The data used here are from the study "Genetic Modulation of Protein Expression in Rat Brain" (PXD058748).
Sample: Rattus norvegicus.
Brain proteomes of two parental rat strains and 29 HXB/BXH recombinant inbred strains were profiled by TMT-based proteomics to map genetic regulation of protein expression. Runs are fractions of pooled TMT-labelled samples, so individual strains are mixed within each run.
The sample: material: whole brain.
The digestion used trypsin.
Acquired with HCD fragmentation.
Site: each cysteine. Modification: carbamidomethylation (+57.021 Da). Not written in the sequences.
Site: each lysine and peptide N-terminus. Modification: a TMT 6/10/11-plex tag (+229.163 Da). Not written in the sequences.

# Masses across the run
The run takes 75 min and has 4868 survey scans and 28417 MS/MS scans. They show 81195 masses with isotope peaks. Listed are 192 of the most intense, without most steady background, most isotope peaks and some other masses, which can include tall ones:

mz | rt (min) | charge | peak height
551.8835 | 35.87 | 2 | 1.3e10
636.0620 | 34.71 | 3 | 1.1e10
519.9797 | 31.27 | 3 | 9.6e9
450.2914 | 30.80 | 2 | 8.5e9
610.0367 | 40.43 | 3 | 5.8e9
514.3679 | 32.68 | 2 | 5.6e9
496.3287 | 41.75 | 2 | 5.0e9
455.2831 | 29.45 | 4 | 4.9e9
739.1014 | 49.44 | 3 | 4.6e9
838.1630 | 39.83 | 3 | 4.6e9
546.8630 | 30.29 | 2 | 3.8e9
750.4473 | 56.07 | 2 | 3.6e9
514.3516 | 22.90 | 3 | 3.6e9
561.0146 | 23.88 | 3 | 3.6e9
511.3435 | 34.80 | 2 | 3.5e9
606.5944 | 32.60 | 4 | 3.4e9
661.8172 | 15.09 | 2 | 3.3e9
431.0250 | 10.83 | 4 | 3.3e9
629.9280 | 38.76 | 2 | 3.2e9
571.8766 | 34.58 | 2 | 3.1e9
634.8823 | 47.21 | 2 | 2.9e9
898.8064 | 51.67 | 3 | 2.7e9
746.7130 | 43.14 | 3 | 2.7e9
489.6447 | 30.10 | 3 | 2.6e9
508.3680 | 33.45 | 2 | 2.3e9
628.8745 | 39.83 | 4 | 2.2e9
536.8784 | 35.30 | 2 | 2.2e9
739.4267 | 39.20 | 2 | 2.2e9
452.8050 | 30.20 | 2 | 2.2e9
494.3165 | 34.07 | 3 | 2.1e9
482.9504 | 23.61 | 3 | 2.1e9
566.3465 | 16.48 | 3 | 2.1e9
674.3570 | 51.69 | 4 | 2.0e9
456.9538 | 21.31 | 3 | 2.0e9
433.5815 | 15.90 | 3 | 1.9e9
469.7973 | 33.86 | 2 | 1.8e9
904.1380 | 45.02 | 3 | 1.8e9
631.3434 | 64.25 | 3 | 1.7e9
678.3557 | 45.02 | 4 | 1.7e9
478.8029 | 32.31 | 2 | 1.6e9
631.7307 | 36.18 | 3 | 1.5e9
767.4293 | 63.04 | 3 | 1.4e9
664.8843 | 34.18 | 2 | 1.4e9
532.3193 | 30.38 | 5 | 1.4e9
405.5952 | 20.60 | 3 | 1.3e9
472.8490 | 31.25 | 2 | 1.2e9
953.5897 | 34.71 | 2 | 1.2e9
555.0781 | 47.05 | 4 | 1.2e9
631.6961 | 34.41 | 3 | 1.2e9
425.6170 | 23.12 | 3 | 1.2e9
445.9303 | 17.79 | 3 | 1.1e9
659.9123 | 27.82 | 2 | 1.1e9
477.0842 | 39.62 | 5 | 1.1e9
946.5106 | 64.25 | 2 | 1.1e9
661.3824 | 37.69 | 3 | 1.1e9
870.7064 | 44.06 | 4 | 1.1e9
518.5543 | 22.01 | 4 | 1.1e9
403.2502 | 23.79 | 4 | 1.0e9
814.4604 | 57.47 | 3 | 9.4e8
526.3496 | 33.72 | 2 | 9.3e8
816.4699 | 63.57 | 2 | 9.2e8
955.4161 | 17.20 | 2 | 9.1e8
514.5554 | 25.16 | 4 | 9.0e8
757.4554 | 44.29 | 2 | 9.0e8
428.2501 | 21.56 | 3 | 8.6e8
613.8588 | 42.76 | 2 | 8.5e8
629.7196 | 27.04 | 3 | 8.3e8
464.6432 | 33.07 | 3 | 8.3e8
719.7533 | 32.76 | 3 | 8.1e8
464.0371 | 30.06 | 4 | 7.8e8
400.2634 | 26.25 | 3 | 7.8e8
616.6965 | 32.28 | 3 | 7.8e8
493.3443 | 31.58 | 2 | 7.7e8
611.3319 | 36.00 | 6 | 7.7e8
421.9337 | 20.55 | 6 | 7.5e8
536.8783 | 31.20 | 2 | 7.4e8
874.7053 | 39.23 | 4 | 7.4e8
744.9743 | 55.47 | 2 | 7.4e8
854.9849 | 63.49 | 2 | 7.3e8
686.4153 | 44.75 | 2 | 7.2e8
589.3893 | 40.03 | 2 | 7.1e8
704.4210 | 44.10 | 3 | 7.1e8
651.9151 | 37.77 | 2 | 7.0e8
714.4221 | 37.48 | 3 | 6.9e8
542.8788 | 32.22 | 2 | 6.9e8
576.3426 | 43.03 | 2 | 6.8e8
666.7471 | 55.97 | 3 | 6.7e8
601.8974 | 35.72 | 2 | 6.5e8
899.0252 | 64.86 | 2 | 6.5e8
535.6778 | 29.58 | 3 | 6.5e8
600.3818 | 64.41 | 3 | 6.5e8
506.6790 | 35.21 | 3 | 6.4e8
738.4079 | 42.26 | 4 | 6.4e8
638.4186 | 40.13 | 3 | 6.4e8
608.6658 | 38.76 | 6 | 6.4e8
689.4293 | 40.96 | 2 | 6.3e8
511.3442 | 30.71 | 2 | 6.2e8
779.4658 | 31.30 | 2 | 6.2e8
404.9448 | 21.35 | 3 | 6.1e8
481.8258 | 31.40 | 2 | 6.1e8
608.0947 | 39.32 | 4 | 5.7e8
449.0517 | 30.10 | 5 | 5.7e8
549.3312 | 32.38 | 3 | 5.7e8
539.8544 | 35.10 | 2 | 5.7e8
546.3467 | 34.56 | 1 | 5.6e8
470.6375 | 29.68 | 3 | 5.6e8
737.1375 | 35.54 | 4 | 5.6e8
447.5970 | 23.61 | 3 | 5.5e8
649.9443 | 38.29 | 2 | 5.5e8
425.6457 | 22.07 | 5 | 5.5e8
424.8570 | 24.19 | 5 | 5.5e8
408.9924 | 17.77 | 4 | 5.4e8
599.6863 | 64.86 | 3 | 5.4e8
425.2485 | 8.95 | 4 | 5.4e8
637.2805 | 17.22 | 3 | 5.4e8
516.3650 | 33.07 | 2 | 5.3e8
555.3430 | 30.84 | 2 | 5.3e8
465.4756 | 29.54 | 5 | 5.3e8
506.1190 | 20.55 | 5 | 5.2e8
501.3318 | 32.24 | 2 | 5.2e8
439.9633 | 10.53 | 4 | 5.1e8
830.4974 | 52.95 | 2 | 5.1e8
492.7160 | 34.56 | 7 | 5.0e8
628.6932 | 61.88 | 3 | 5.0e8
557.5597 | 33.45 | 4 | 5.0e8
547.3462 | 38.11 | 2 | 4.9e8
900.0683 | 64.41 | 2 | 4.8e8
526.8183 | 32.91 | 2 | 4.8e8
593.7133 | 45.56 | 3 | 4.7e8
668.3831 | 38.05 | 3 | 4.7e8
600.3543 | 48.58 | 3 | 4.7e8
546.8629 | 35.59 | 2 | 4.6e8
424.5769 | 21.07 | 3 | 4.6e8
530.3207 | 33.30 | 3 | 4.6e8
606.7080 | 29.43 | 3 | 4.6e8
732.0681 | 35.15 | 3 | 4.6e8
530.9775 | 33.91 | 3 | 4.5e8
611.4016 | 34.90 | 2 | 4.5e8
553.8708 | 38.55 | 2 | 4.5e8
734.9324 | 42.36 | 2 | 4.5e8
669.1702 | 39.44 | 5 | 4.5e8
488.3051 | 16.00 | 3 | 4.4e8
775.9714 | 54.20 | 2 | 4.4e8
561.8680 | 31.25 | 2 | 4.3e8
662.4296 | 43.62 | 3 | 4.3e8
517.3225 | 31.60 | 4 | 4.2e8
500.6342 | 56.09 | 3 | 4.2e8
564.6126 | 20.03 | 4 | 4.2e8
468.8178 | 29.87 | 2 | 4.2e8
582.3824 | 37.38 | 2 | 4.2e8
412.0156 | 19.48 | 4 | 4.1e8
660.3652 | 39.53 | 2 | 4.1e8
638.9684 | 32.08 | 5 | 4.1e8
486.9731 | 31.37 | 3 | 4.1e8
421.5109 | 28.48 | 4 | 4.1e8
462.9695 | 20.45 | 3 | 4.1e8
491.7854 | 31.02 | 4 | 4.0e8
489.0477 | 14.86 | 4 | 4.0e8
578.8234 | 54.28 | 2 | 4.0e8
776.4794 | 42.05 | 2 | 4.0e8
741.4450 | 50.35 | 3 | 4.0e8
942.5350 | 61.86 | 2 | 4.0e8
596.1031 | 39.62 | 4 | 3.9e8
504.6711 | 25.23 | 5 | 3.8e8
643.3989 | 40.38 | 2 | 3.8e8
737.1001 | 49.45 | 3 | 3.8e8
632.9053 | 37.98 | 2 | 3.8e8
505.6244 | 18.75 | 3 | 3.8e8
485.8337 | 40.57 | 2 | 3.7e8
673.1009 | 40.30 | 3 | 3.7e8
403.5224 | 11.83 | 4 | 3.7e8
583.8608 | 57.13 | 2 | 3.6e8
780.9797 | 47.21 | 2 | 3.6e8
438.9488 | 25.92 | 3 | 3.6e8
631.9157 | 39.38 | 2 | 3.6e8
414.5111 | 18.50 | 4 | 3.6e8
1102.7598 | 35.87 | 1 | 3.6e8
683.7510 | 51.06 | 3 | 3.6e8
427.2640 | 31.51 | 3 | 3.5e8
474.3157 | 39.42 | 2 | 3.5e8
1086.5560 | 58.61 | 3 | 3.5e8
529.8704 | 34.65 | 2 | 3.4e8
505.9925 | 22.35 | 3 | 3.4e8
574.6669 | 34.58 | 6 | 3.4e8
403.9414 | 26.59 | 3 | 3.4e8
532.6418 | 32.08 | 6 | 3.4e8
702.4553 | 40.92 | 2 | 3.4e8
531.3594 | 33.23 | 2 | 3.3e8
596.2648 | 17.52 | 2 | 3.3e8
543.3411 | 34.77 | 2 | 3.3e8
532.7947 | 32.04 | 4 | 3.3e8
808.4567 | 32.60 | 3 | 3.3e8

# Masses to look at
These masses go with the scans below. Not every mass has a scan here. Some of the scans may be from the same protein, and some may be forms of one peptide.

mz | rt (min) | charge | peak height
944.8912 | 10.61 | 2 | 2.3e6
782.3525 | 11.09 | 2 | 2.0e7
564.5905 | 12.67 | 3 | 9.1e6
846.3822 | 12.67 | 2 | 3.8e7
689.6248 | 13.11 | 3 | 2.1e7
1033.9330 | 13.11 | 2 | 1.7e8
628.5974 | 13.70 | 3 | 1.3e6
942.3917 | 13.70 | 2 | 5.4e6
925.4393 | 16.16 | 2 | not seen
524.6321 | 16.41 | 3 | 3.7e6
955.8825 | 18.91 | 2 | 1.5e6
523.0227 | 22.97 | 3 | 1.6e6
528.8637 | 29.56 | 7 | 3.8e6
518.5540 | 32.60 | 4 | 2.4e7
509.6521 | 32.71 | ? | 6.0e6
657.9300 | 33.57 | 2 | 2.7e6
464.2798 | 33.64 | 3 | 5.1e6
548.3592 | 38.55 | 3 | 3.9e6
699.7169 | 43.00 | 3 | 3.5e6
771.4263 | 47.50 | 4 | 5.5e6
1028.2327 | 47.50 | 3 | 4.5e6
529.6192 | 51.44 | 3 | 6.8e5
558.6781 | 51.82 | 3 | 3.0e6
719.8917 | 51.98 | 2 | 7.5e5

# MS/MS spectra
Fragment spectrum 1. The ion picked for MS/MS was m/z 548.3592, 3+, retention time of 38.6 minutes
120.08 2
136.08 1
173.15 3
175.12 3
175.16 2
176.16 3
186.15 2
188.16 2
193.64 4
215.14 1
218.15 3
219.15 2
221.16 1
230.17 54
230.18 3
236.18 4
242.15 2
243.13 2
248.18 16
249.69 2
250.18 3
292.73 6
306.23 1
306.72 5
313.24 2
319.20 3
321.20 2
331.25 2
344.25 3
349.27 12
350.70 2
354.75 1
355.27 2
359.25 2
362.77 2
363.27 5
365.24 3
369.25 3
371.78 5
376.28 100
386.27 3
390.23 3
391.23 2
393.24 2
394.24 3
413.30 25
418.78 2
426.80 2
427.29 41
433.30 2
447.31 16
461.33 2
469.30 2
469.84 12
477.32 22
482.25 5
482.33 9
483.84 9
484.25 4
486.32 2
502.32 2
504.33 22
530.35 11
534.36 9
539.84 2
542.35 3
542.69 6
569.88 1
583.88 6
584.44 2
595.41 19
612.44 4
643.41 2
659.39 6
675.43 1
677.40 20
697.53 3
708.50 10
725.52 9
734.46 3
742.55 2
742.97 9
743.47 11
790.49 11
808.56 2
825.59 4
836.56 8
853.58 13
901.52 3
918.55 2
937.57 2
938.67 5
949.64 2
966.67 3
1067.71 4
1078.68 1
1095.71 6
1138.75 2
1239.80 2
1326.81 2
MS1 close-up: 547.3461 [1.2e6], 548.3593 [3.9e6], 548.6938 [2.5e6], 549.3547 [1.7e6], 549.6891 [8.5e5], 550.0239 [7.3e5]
Shortlist: {"RLLLQLEATK": "99%"}
Source protein: Dynactin subunit 2 (Dctn2, Q6AYH5)
Assigned peaks:
193.64  b1++
215.14  internal-LE-CO
230.17  cleaved tag
242.15  internal-LQ
243.13  internal-LE
250.18  b2++
306.72  b3++
354.75  b4-NH3++
359.25  y1-NH3
363.27  b4++
376.28  y1
386.27  b1
418.78  b5-NH3++
427.29  b5++
477.32  y2
482.33  b2-NH3
483.84  b6++
530.35  y3-H2O
539.84  b7-NH3++
542.35  precursor-H2O+++
542.69  precursor-NH3+++
583.88  b8++
584.44  a3
595.41  b3-NH3
612.44  b3
659.39  y4-H2O
677.40  y4
697.53  a4
708.50  b4-NH3
725.52  b4
790.49  y5
825.59  a5
836.56  b5-NH3
853.58  b5
901.52  y6-NH3
918.55  y6
938.67  a6
949.64  b6-NH3
966.67  b6
1067.71  a7
1078.68  b7-NH3
1095.71  b7
1239.80  y9-H2O

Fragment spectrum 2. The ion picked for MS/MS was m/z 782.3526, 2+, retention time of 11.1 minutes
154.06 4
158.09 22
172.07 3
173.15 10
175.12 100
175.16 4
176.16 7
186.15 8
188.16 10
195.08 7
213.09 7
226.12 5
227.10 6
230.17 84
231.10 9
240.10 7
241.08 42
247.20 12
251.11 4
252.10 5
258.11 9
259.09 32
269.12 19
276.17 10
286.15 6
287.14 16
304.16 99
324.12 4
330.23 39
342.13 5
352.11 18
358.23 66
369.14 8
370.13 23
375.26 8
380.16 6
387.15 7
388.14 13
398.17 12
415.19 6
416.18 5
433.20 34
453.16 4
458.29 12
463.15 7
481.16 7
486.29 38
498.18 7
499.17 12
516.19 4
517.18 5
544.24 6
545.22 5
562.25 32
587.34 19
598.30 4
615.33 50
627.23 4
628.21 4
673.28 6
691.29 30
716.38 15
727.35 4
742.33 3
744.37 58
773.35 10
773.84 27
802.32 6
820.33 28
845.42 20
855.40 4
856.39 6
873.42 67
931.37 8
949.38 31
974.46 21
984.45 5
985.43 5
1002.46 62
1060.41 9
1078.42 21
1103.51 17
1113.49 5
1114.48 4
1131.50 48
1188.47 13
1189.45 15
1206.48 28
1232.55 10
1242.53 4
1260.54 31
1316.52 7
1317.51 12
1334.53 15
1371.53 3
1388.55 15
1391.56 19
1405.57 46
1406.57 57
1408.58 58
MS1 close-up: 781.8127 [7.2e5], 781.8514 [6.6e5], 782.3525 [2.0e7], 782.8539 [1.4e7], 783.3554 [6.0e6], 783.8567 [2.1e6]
Shortlist: {"QQEEEEEEER": "99%"}
Source protein: Chromogranin-A (Chga, P10354)
Assigned peaks:
158.09  y1-NH3
175.12  y1
230.17  cleaved tag
231.10  internal-EE-CO
240.10  internal-QE-H2O
241.08  internal-EE-H2O
258.11  internal-QE
259.09  internal-EE
286.15  y2-H2O
287.14  y2-NH3
304.16  y2
330.23  a1
358.23  b1
369.14  internal-QEE-H2O
370.13  internal-EEE-H2O
387.15  internal-QEE
388.14  internal-EEE
415.19  y3-H2O
416.18  y3-NH3
433.20  y3
458.29  a2
486.29  b2
516.19  internal-QEEE
517.18  internal-EEEE
544.24  y4-H2O
545.22  y4-NH3
562.25  y4
587.34  a3
598.30  b3-NH3
615.33  b3
673.28  y5-H2O
691.29  y5
716.38  a4
727.35  b4-NH3
744.37  b4
773.35  precursor-H2O++
773.84  precursor-NH3++
802.32  y6-H2O
820.33  y6
845.42  a5
855.40  b5-H2O
856.39  b5-NH3
873.42  b5
931.37  y7-H2O
949.38  y7
974.46  a6
984.45  b6-H2O
985.43  b6-NH3
1002.46  b6
1060.41  y8-H2O
1078.42  y8
1103.51  a7
1113.49  b7-H2O
1114.48  b7-NH3
1131.50  b7
1188.47  y9-H2O
1189.45  y9-NH3
1206.48  y9
1232.55  a8
1242.53  b8-H2O
1260.54  b8

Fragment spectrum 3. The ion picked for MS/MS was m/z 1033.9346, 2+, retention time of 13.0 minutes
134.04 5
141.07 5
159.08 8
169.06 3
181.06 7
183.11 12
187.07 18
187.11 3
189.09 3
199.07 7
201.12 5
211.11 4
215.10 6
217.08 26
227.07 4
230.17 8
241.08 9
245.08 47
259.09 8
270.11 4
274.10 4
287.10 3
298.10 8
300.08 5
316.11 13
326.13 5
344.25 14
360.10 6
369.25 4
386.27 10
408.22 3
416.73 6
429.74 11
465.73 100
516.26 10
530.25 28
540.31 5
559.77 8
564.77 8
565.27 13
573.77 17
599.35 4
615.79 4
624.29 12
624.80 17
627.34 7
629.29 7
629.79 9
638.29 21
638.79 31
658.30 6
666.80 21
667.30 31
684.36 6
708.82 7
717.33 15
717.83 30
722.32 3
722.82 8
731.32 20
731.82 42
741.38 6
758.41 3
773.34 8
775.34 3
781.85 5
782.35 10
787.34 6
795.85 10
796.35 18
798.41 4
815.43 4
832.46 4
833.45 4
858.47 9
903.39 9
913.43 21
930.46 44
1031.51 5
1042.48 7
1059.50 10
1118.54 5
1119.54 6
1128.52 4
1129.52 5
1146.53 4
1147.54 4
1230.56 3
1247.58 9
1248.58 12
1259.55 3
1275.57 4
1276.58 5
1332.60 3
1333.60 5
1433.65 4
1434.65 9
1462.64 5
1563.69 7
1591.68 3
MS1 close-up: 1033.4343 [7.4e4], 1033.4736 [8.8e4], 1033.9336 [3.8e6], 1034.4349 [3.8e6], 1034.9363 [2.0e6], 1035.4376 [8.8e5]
Shortlist: {"RGGGSGGGDESEGEEVDED": "99%"}
Source protein: Transcriptional regulator protein Pur-beta (Purb, Q68A21)
Assigned peaks:
134.04  y1
159.08  internal-EG-CO
169.06  internal-EG-H2O
187.07  internal-EG
187.11  internal-VD-CO
189.09  internal-ES-CO
199.07  internal-ES-H2O
215.10  internal-VD
217.08  internal-ES
230.17  cleaved tag
241.08  internal-EE-H2O
245.08  y2-H2O
259.09  internal-EE
274.10  internal-SEG
287.10  internal-GGGD
298.10  internal-EGE-H2O
316.11  internal-EGE
360.10  y3-H2O
386.27  b1
465.73  b9++
530.25  b10++
540.31  b4-NH3
564.77  b11-H2O++
573.77  b11++
627.34  b5-NH3
629.29  b12-H2O++
629.79  b12-H2O++ isotope
638.29  b12++
638.79  b12++ isotope
666.80  b13++
667.30  b13++ isotope
684.36  b6-NH3
722.32  b14-H2O++
731.32  b14++
741.38  b7-NH3
758.41  b7
795.85  b15++
796.35  b15++ isotope
798.41  b8-NH3
815.43  b8
913.43  b9-NH3
930.46  b9
1031.51  a10
1042.48  b10-NH3
1059.50  b10
1118.54  a11
1119.54  a11 isotope
1128.52  b11-H2O
1129.52  b11-NH3
1146.53  b11
1147.54  b11 isotope
1247.58  a12
1248.58  a12 isotope
1275.57  b12
1276.58  b12 isotope
1332.60  b13
1333.60  b13 isotope

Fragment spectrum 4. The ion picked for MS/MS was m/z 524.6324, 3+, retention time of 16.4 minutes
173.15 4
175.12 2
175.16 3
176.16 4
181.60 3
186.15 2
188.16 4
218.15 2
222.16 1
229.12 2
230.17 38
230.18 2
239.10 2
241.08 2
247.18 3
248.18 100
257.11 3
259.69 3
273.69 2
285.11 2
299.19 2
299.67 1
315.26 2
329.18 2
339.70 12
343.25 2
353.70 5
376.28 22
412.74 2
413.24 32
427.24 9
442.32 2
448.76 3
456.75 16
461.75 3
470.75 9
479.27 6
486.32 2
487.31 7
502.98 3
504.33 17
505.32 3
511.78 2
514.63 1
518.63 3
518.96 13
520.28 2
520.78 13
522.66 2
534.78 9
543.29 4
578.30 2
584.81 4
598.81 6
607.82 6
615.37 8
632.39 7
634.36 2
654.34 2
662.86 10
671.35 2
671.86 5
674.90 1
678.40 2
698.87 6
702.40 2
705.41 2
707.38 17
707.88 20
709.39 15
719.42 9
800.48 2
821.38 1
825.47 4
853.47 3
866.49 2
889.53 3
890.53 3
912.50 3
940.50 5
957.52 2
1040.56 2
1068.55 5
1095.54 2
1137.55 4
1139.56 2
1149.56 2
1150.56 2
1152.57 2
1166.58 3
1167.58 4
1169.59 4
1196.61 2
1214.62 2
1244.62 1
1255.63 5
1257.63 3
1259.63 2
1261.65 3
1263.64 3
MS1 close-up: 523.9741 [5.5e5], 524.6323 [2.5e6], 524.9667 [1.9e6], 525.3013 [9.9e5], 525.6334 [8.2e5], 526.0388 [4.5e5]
Shortlist: {"LQQEPDGAGAK": "90%"}
Source protein: Diacylglycerol kinase zeta (Dgkz, O08560)
Assigned peaks:
230.17  cleaved tag
315.26  a1
343.25  b1
376.28  y1
486.32  y3-H2O
487.31  y3-NH3
504.33  y3
518.63  precursor-H2O+++
518.96  precursor-NH3+++
615.37  y5-NH3
632.39  y5
825.47  b5
912.50  a6
940.50  b6
1040.56  a8
1068.55  b8
1196.61  b10

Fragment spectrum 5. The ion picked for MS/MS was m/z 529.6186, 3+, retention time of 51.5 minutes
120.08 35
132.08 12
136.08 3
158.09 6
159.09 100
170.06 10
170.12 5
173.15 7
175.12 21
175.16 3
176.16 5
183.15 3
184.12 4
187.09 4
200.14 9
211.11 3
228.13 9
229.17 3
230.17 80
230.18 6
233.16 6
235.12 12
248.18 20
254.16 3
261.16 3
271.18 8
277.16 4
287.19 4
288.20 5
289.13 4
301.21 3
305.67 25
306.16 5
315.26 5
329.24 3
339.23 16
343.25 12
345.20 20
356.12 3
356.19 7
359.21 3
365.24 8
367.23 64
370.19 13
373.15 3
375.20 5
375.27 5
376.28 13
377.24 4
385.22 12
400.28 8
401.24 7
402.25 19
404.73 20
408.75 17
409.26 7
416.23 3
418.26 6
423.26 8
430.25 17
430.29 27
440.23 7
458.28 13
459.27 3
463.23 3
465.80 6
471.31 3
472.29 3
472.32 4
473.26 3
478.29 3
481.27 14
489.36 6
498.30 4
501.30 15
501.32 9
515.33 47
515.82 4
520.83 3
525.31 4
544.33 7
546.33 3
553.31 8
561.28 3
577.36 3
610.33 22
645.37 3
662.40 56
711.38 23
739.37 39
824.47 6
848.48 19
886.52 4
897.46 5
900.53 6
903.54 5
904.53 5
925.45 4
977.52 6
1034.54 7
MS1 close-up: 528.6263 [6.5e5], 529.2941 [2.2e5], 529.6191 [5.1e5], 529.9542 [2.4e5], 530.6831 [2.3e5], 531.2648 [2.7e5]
Shortlist: {"HWGEWFLNLR": "99%"}
Source protein: GPI alpha-1,4-mannosyltransferase I, catalytic subunit (Pigm, Q9EQY6)
Assigned peaks:
120.08  Imm-F
158.09  y1-NH3
159.09  Imm-W
175.12  y1
184.12  b1++
200.14  internal-LN-CO
228.13  internal-LN
230.17  cleaved tag
233.16  internal-FL-CO
261.16  internal-FL
271.18  y2-NH3
277.16  b2++
288.20  y2
305.67  b3++
339.23  a1
367.23  b1
370.19  b4++
373.15  internal-WGE
375.20  internal-FLN
385.22  y3-NH3
402.25  y3
416.23  y6-NH3++
463.23  b5++
498.30  y4-NH3
515.33  y4
525.31  a2
553.31  b2
561.28  internal-WFLN
610.33  b3
645.37  y5-NH3
662.40  y5
711.38  a4
739.37  b4
848.48  y6
897.46  a5
925.45  b5
977.52  y7
1034.54  y8

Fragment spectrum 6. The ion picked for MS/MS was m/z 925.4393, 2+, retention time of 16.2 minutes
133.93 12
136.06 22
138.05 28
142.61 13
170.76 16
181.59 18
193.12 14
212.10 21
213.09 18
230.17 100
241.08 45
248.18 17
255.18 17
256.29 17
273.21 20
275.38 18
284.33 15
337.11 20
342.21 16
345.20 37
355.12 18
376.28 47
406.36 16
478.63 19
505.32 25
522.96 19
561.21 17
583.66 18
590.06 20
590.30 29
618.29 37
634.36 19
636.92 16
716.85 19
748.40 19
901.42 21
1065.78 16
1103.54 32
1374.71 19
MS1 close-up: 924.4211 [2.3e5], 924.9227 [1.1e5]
Shortlist: {"DSGEEPEENEEK": "99%"}
Source protein: Mitogen-activated protein kinase kinase kinase 20 (Map3k20, D4AE17)
Assigned peaks:
230.17  cleaved tag
345.20  b1
376.28  y1
505.32  y2
590.30  a4
618.29  b4
634.36  y3
748.40  y4
1103.54  y7

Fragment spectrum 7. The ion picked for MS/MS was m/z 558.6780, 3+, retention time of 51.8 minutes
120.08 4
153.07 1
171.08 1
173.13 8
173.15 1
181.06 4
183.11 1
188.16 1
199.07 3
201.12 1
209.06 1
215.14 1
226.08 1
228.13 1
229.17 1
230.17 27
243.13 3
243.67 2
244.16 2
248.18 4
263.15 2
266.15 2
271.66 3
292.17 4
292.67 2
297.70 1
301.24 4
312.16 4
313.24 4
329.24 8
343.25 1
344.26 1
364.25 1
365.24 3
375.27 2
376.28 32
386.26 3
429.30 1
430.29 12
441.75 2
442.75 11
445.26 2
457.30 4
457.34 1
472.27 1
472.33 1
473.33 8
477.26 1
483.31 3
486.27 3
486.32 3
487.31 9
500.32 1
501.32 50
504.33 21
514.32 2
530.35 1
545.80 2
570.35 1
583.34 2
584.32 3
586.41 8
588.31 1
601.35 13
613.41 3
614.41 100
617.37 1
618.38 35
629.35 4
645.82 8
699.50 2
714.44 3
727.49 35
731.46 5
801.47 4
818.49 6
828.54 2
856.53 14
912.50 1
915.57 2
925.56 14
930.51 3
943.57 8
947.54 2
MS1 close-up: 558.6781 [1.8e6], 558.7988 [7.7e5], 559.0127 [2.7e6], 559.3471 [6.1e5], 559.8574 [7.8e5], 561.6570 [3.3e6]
Shortlist: {"VTALIESLNQK": "99%"}
Source protein: DnaJ (Hsp40) homolog, subfamily B, member 12 (Dnajb12, Q5FVC4)
Assigned peaks:
173.13  internal-SL-CO
183.11  internal-SL-H2O
201.12  internal-SL
215.14  internal-IE-CO
228.13  internal-LN
230.17  cleaved tag
243.13  internal-IE
244.16  y2-NH3++
301.24  a1
329.24  b1
376.28  y1
430.29  b2
473.33  a3
483.31  b3-H2O
486.32  y2-H2O
487.31  y2-NH3
501.32  b3
504.33  y2
586.41  a4
601.35  y3-NH3
614.41  b4
618.38  y3
699.50  a5
714.44  y4-NH3
727.49  b5
731.46  y4
801.47  y5-NH3
818.49  y5
828.54  a6
856.53  b6
915.57  a7
925.56  b7-H2O
930.51  y6-NH3
943.57  b7
947.54  y6

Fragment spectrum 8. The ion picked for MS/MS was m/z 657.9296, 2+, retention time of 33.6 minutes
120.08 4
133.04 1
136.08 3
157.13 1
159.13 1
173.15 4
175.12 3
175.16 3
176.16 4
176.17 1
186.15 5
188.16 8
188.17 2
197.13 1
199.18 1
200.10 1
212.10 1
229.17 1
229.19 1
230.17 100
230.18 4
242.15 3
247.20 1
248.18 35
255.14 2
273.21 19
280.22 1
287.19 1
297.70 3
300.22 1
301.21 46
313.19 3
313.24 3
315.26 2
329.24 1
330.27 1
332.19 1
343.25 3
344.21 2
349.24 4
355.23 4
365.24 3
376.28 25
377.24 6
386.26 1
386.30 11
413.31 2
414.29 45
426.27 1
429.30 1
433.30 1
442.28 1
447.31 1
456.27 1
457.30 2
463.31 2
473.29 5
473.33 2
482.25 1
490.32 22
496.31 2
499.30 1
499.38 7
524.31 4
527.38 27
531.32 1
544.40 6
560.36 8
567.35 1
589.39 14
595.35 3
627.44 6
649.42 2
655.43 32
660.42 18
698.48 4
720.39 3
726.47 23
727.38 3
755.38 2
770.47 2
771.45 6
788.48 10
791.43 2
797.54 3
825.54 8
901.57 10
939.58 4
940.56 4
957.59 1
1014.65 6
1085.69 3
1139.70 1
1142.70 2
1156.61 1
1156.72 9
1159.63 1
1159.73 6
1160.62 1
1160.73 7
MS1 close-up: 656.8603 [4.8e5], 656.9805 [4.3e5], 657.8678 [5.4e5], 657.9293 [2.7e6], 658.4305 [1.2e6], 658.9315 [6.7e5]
Shortlist: {"ALLQAVNK": "99%"}
Source protein: Peroxisomal membrane protein 4 (Pxmp4, P59382)
Assigned peaks:
200.10  internal-QA
230.17  cleaved tag
242.15  internal-LQ
273.21  a1
301.21  b1
313.19  internal-LQA
355.23  internal-LLQ
376.28  y1
386.30  a2
414.29  b2
426.27  internal-LLQA
473.29  y2-NH3
490.32  y2
499.38  a3
527.38  b3
589.39  y3
627.44  a4
649.42  precursor-NH3++
655.43  b4
660.42  y4
698.48  a5
726.47  b5
771.45  y5-NH3
788.48  y5
797.54  a6
825.54  b6
901.57  y6
939.58  b7
1014.65  y7

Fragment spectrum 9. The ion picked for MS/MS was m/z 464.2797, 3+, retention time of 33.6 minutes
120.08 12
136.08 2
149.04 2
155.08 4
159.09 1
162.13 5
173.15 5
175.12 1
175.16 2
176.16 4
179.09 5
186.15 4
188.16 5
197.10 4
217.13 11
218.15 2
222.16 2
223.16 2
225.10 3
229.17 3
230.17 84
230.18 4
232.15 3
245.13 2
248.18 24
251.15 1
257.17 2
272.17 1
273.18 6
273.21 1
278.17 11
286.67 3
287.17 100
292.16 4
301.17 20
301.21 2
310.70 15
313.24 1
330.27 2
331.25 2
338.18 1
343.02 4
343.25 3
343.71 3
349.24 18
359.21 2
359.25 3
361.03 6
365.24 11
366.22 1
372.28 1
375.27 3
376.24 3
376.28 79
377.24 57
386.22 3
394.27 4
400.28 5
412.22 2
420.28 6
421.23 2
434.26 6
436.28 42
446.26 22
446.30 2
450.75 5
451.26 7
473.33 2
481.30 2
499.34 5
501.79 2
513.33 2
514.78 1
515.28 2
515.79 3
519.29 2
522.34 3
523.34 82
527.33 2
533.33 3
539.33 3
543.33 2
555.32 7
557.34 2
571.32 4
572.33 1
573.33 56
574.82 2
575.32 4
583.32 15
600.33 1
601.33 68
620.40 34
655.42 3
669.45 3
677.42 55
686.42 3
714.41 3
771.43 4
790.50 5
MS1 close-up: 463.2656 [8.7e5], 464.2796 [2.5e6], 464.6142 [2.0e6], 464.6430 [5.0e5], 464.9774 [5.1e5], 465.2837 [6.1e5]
Shortlist: {"FSHLGPFK": "98%"}
Source protein: Cadherin 18 (Cdh18, F1M702)
Assigned peaks:
120.08  Imm-F
155.08  internal-GP
197.10  internal-SH-CO
217.13  internal-PF-CO
223.16  internal-HL-CO
225.10  internal-SH
230.17  cleaved tag
245.13  internal-PF
251.15  internal-HL
292.16  b3-H2O++
301.17  b3++
310.70  y3++
338.18  internal-SHL
349.24  a1
359.25  y1-NH3
376.28  y1
377.24  b1
386.22  b5++
436.28  a2
446.26  b2-H2O
523.34  y2
573.33  a3
583.32  b3-H2O
601.33  b3
620.40  y3
677.42  y4
686.42  a4
714.41  b4
771.43  b5
790.50  y5

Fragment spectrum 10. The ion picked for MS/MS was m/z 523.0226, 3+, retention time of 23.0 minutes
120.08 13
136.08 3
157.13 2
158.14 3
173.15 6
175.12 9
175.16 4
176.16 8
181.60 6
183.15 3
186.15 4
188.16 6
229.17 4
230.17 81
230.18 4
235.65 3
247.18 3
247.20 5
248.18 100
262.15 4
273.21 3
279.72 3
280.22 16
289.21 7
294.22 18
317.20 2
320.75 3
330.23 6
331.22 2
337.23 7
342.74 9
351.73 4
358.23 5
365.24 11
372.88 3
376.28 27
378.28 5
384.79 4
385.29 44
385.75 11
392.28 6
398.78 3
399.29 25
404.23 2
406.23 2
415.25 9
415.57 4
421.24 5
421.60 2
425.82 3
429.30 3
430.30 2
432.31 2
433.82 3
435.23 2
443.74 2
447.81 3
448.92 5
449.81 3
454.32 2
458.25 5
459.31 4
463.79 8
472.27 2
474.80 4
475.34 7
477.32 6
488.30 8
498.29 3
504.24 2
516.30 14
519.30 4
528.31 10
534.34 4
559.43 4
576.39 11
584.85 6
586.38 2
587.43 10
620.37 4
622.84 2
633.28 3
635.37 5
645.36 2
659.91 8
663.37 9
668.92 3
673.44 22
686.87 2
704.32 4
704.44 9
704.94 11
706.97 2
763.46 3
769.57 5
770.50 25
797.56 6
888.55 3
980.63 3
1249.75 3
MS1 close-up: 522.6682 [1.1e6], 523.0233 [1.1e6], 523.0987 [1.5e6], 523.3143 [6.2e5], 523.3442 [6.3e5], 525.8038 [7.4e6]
Shortlist: {"KPLPPTVK": "99%"}
Source protein: RNA binding motif protein 6 (Rbm6, A0A8I6A326)
Assigned peaks:
230.17  cleaved tag
294.22  b1++
337.23  y4++
342.74  b2++
376.28  y1
385.75  y5++
399.29  b3++
447.81  b4++
475.34  y2
559.43  a1
576.39  y3
587.43  b1
673.44  y4
769.57  a3
770.50  y5
797.56  b3
980.63  y7

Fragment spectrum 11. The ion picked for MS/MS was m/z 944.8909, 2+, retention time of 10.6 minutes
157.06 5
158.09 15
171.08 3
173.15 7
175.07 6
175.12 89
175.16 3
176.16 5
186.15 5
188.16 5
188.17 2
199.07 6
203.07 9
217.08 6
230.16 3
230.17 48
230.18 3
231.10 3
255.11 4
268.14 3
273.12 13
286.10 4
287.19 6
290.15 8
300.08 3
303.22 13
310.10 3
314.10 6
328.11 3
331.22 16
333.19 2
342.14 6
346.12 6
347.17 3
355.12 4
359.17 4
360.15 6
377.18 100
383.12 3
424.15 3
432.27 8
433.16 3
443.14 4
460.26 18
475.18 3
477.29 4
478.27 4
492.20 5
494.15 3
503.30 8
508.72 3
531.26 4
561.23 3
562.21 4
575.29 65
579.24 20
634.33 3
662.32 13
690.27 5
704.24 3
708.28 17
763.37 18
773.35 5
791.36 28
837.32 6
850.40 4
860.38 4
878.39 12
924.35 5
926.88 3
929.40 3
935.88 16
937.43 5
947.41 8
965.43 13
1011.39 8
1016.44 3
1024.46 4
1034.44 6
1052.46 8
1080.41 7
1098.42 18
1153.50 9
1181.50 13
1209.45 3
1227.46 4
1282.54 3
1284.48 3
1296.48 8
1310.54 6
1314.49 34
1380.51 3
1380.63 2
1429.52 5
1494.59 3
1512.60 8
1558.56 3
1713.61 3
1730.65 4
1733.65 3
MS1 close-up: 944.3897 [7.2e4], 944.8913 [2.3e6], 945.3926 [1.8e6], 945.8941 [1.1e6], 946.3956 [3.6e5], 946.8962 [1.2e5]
Shortlist: {"TEDSESSSEESDSDR": "99%"}
Source protein: Treacher Collins Franceschetti syndrome 1, homolog (Predicted), isoform CRA_a (Tcof1_predicted, A6IXE0)
Assigned peaks:
157.06  internal-SS-H2O
158.09  y1-NH3
175.07  internal-SS
175.12  y1
199.07  internal-SE-H2O
203.07  internal-DS
217.08  internal-SE
230.17  cleaved tag
273.12  y2-NH3
290.15  y2
303.22  a1
328.11  internal-SEE-H2O
331.22  b1
346.12  internal-SEE
359.17  y3-H2O
360.15  y3-NH3
377.18  y3
432.27  a2
433.16  internal-SSEE
460.26  b2
475.18  y4-NH3
492.20  y4
561.23  y5-H2O
562.21  y5-NH3
575.29  b3
579.24  y5
634.33  a4
662.32  b4
690.27  y6-H2O
708.28  y6
763.37  a5
773.35  b5-H2O
791.36  b5
837.32  y7
850.40  a6
860.38  b6-H2O
878.39  b6
924.35  y8
935.88  precursor-H2O++
937.43  a7
947.41  b7-H2O
965.43  b7
1011.39  y9
1024.46  a8
1034.44  b8-H2O
1052.46  b8
1080.41  y10-H2O
1098.42  y10
1153.50  a9
1181.50  b9
1209.45  y11-H2O
1227.46  y11
1282.54  a10
1296.48  y12-H2O
1310.54  b10
1314.49  y12
1429.52  y13
1494.59  b12-H2O
1512.60  b12
1558.56  y14

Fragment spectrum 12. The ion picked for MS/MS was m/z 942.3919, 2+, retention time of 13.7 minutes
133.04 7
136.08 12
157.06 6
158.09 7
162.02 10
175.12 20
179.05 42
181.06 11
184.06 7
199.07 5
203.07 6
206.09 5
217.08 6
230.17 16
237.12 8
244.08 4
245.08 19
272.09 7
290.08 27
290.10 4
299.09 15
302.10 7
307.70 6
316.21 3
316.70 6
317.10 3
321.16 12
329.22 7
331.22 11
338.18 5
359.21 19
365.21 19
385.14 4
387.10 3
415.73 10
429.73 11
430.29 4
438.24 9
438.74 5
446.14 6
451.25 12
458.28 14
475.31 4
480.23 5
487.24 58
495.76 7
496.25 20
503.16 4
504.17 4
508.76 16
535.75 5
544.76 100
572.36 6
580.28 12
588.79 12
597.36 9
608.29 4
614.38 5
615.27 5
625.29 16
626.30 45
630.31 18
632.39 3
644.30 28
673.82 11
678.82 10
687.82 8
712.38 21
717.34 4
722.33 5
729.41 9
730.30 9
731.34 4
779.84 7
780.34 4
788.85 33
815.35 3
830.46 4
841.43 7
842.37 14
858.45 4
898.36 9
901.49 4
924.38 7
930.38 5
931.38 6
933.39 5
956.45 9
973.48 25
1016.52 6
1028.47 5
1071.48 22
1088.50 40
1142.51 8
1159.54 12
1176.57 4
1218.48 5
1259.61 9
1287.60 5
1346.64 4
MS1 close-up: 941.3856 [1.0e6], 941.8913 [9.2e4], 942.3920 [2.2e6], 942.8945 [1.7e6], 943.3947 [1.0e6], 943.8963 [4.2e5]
Shortlist: {"EVRDEDDAQSSDEC": "99%"}
Source protein: DNA-directed RNA polymerase II subunit GRINL1A (Polr2m, Q91XQ4)
Assigned peaks:
133.04  Imm-C(cam)
179.05  y1
203.07  internal-SD
217.08  internal-DE-CO
230.17  cleaved tag
245.08  internal-DE
272.09  internal-SSD-H2O
290.08  y2-H2O
290.10  internal-SSD
302.10  internal-DDA
331.22  a1
359.21  b1
430.29  a2
458.28  b2
535.75  b7-H2O++
544.76  b7++
580.28  b8++
597.36  b3-NH3
614.38  b3
644.30  b9++
678.82  b10-H2O++
687.82  b10++
712.38  b4-NH3
722.33  b11-H2O++
729.41  b4
731.34  b11++
779.84  b12-H2O++
780.34  b12-NH3++
788.85  b12++
830.46  a5
841.43  b5-NH3
858.45  b5
933.39  precursor-H2O++
956.45  b6-NH3
973.48  b6
1071.48  b7-NH3
1088.50  b7
1142.51  b8-NH3
1159.54  b8
1259.61  a9
1287.60  b9

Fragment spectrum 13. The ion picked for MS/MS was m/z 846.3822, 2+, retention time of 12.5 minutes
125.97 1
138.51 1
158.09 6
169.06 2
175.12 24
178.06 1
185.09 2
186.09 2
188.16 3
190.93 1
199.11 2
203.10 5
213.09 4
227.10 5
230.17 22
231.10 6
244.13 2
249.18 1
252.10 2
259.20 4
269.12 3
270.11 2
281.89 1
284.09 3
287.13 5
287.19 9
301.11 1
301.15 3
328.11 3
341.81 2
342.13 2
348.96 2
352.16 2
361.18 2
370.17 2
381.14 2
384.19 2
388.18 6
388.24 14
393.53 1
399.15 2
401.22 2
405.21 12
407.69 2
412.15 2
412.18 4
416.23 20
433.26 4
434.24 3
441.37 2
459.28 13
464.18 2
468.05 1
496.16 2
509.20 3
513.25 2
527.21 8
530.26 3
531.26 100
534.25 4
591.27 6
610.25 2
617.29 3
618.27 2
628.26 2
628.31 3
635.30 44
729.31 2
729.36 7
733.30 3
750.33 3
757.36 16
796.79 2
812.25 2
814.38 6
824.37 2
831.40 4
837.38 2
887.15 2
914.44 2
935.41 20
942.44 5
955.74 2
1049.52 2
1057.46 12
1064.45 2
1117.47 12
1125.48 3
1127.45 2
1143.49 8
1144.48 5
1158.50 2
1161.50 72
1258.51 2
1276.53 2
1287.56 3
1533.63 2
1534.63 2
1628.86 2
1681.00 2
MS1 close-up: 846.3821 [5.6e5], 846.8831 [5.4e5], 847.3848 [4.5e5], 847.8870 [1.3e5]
Shortlist: {"GEDPEGQDTETER": "99%"}
Source protein: CACN subunit beta associated regulatory protein (Cbarp, F1MAS1)
Assigned peaks:
158.09  y1-NH3
175.12  y1
185.09  internal-DP-CO
186.09  internal-GQ
199.11  internal-PE-CO
203.10  internal-TE-CO
213.09  internal-DP
227.10  internal-PE
230.17  cleaved tag
231.10  internal-TE
259.20  a1
287.13  y2-NH3
287.19  b1
301.11  internal-GQD
342.13  internal-EDP
388.18  y3-NH3
388.24  a2
399.15  internal-DPEG
405.21  y3
412.18  internal-PEGQ
416.23  b2
513.25  b3-H2O
527.21  internal-PEGQD
531.26  b3
534.25  y4
617.29  y5-H2O
618.27  y5-NH3
628.26  internal-PEGQDT
628.31  b4
635.30  y5
729.36  a5
733.30  y6-NH3
750.33  y6
757.36  b5
814.38  b6
837.38  precursor-H2O++
914.44  a7
935.41  y8
942.44  b7
1057.46  b8
1064.45  y9
1143.49  y10-H2O
1144.48  y10-NH3
1158.50  b9
1161.50  y10
1258.51  y11-H2O
1276.53  y11
1287.56  b10

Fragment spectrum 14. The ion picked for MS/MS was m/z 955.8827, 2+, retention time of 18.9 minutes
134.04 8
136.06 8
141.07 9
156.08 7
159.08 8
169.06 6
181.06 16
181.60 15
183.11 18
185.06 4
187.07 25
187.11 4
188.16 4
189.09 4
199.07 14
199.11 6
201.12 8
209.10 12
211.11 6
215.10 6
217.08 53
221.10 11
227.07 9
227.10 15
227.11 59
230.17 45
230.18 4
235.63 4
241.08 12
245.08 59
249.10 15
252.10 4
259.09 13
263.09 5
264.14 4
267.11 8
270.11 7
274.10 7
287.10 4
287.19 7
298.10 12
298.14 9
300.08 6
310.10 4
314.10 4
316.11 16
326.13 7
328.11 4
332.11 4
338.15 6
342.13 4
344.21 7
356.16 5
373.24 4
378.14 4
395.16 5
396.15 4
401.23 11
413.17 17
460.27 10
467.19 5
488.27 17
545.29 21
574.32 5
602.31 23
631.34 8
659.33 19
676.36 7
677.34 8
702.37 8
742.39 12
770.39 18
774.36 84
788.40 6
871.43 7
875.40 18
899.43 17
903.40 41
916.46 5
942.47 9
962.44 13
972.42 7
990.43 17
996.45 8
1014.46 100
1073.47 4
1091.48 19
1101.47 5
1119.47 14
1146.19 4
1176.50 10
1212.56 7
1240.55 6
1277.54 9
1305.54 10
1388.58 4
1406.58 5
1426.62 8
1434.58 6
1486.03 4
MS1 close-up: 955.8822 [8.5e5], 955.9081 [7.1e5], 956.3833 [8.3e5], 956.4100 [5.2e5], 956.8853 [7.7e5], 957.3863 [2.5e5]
Against scan 3, this peptide measures about 156.10 Da lighter. Shared peaks include that scan's y1. Shifted by that mass: scan 3's b7 to 602.31 (b6 here), b8 to 659.33 (b7 here), b9 to 774.36 (b8 here), b10 to 903.40 (b9 here), b11 to 990.43 (b10 here).
Shortlist: {"GGGSGGGDESEGEEVDED": "99%"}
Source protein: Transcriptional regulator protein Pur-beta (Purb, Q68A21)
Assigned peaks:
134.04  y1
230.17  cleaved tag
245.08  y2-H2O
263.09  y2
274.10  internal-SEG
287.10  internal-GGGD
287.19  b1
298.10  internal-EGE-H2O
314.10  internal-DES-H2O
316.11  internal-EGE
332.11  internal-DES
344.21  b2
373.24  a3
401.23  b3
460.27  a4
488.27  b4
545.29  b5
574.32  a6
602.31  b6
631.34  a7
659.33  b7
774.36  b8
875.40  a9
903.40  b9
962.44  a10
972.42  b10-H2O
990.43  b10
1091.48  a11
1101.47  b11-H2O
1119.47  b11
1176.50  b12
1277.54  a13
1305.54  b13
1406.58  a14
1434.58  b14

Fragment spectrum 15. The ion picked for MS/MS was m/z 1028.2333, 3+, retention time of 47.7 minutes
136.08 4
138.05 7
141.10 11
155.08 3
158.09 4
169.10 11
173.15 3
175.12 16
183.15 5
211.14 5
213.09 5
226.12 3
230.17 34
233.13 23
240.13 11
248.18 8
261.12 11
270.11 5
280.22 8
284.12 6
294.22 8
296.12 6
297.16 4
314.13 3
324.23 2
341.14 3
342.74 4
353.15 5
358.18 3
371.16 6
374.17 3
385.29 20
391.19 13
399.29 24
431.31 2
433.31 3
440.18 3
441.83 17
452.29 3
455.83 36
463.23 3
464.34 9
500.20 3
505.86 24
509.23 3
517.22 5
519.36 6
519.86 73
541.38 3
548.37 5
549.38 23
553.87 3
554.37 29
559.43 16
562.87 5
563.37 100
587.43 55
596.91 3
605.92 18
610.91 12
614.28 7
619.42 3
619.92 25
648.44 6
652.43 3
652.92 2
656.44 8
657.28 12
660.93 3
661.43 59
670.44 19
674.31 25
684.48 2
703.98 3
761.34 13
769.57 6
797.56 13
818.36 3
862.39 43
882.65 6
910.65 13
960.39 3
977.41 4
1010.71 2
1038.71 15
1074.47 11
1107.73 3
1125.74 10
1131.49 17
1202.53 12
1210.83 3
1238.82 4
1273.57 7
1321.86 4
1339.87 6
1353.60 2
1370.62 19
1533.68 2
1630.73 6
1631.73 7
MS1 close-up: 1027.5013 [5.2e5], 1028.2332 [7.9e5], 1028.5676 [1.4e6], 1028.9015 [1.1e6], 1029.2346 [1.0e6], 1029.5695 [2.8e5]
Shortlist: {"KPLLQSLTLPYPAAGPDTSPGESER": "99%"}
Source protein: CRACD like (Cracdl, A0A8I6AQQ3)
Assigned peaks:
136.08  Imm-Y
141.10  internal-PA-CO
155.08  internal-GP
158.09  y1-NH3
169.10  internal-PA
175.12  y1
183.15  internal-PL-CO
211.14  internal-PL
213.09  internal-PD
226.12  internal-AGP
230.17  cleaved tag
233.13  internal-PY-CO
240.13  internal-PAA
261.12  internal-PY
270.11  internal-GPD
284.12  internal-PGE
294.22  b1++
296.12  internal-PDT-H2O
297.16  internal-PAAG
314.13  internal-PDT
324.23  internal-PLL
341.14  internal-AGPD
342.74  b2++
358.18  internal-PYP
371.16  internal-GPDT
374.17  y3-NH3
391.19  y3
399.29  b3++
452.29  internal-PLLQ
455.83  b4++
500.20  internal-PGESE
509.23  internal-PAAGPD
519.86  b5++
554.37  b6-H2O++
559.43  a1
563.37  b6++
587.43  b1
610.91  b7-H2O++
619.92  b7++
657.28  y6-NH3
661.43  b8-H2O++
670.44  b8++
674.31  y6
684.48  b2
761.34  y7
769.57  a3
797.56  b3
862.39  y8
882.65  a4
910.65  b4
960.39  y9-NH3
977.41  y9
1010.71  a5
1038.71  b5
1074.47  y10
1107.73  b6-H2O
1125.74  b6
1131.49  y11
1202.53  y12
1210.83  a7
1238.82  b7
1273.57  y13
1321.86  b8-H2O
1339.87  b8
1353.60  y14-NH3
1370.62  y14
1533.68  y15
1630.73  y16
1631.73  y16 isotope

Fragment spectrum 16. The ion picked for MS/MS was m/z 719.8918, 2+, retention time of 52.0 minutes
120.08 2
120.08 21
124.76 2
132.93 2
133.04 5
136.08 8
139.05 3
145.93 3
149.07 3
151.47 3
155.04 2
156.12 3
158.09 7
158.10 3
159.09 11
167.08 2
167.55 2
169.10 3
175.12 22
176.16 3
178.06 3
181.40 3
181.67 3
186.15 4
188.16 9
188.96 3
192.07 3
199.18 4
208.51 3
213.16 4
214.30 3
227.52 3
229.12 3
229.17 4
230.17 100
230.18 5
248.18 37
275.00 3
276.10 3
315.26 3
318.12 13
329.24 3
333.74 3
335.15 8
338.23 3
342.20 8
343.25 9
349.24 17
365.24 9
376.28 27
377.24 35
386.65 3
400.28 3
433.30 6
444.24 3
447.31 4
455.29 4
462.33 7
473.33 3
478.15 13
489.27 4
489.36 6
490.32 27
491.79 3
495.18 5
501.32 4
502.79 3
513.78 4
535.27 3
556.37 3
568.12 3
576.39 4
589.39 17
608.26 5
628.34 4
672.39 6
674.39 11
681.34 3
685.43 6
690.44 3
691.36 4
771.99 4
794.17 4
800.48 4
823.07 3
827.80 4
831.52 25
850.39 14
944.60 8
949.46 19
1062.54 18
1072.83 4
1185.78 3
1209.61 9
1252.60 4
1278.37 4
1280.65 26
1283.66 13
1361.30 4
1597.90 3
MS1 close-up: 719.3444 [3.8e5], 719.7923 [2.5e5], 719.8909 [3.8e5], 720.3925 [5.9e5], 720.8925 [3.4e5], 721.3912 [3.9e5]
Shortlist: {"FIVEIICCR": "99%"}
Source protein: Endoplasmic reticulum-Golgi intermediate compartment protein (Ergic2, A6IN52)
Assigned peaks:
120.08  Imm-F
133.04  Imm-C(cam)
158.09  y1-NH3
175.12  y1
230.17  cleaved tag
318.12  y2-NH3
335.15  y2
342.20  internal-IVE
349.24  a1
377.24  b1
455.29  internal-IVEI
462.33  a2
478.15  y3-NH3
490.32  b2
495.18  y3
589.39  b3
608.26  y4
831.52  b5
850.39  y6
944.60  b6
949.46  y7
1062.54  y8

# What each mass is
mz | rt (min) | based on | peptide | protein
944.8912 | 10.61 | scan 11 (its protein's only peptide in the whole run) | TEDSESSSEESDSDR | Treacher Collins Franceschetti syndrome 1, homolog (Predicted), isoform CRA_a (A6IXE0) (rests on one peptide)
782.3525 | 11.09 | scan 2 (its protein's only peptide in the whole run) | QQEEEEEEER | Chga (rests on one peptide)
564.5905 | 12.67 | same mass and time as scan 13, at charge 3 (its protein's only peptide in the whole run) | GEDPEGQDTETER | Cbarp (rests on one peptide)
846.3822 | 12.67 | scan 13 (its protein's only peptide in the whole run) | GEDPEGQDTETER | Cbarp (rests on one peptide)
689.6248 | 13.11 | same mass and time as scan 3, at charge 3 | RGGGSGGGDESEGEEVDED | Purb
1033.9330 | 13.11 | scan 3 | RGGGSGGGDESEGEEVDED | Purb
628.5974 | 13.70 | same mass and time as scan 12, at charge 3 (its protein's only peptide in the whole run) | EVRDEDDAQSSDEC | Polr2m (rests on one peptide)
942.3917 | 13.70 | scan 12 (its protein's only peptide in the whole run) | EVRDEDDAQSSDEC | Polr2m (rests on one peptide)
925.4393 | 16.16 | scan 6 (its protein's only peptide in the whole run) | DSGEEPEENEEK | Map3k20 (rests on one peptide)
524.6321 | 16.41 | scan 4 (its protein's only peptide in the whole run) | LQQEPDGAGAK | Dgkz (rests on one peptide)
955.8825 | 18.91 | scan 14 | GGGSGGGDESEGEEVDED | Purb
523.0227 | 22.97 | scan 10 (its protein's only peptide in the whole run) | KPLPPTVK | Rbm6 (rests on one peptide)
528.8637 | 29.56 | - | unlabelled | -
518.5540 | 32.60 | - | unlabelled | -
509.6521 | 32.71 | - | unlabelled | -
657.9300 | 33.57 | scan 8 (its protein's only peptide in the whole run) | ALLQAVNK | Pxmp4 (rests on one peptide)
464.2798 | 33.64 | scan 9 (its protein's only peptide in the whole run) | FSHLGPFK | Cdh18 (rests on one peptide)
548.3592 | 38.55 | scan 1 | RLLLQLEATK | Dctn2
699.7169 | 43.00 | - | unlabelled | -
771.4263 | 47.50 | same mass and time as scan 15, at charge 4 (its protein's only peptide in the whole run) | KPLLQSLTLPYPAAGPDTSPGESER | Cracdl (rests on one peptide)
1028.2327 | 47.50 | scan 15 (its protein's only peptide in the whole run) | KPLLQSLTLPYPAAGPDTSPGESER | Cracdl (rests on one peptide)
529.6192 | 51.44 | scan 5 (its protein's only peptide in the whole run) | HWGEWFLNLR | Pigm (rests on one peptide)
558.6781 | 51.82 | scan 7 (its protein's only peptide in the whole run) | VTALIESLNQK | Dnajb12 (rests on one peptide)
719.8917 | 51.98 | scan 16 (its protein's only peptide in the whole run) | FIVEIICCR | Ergic2 (rests on one peptide)

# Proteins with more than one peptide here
- Scans 3 and 14: 2 peptides of Transcriptional regulator protein Pur-beta (Purb, Q68A21). These scans cover residues 297-315 of its 315 residues.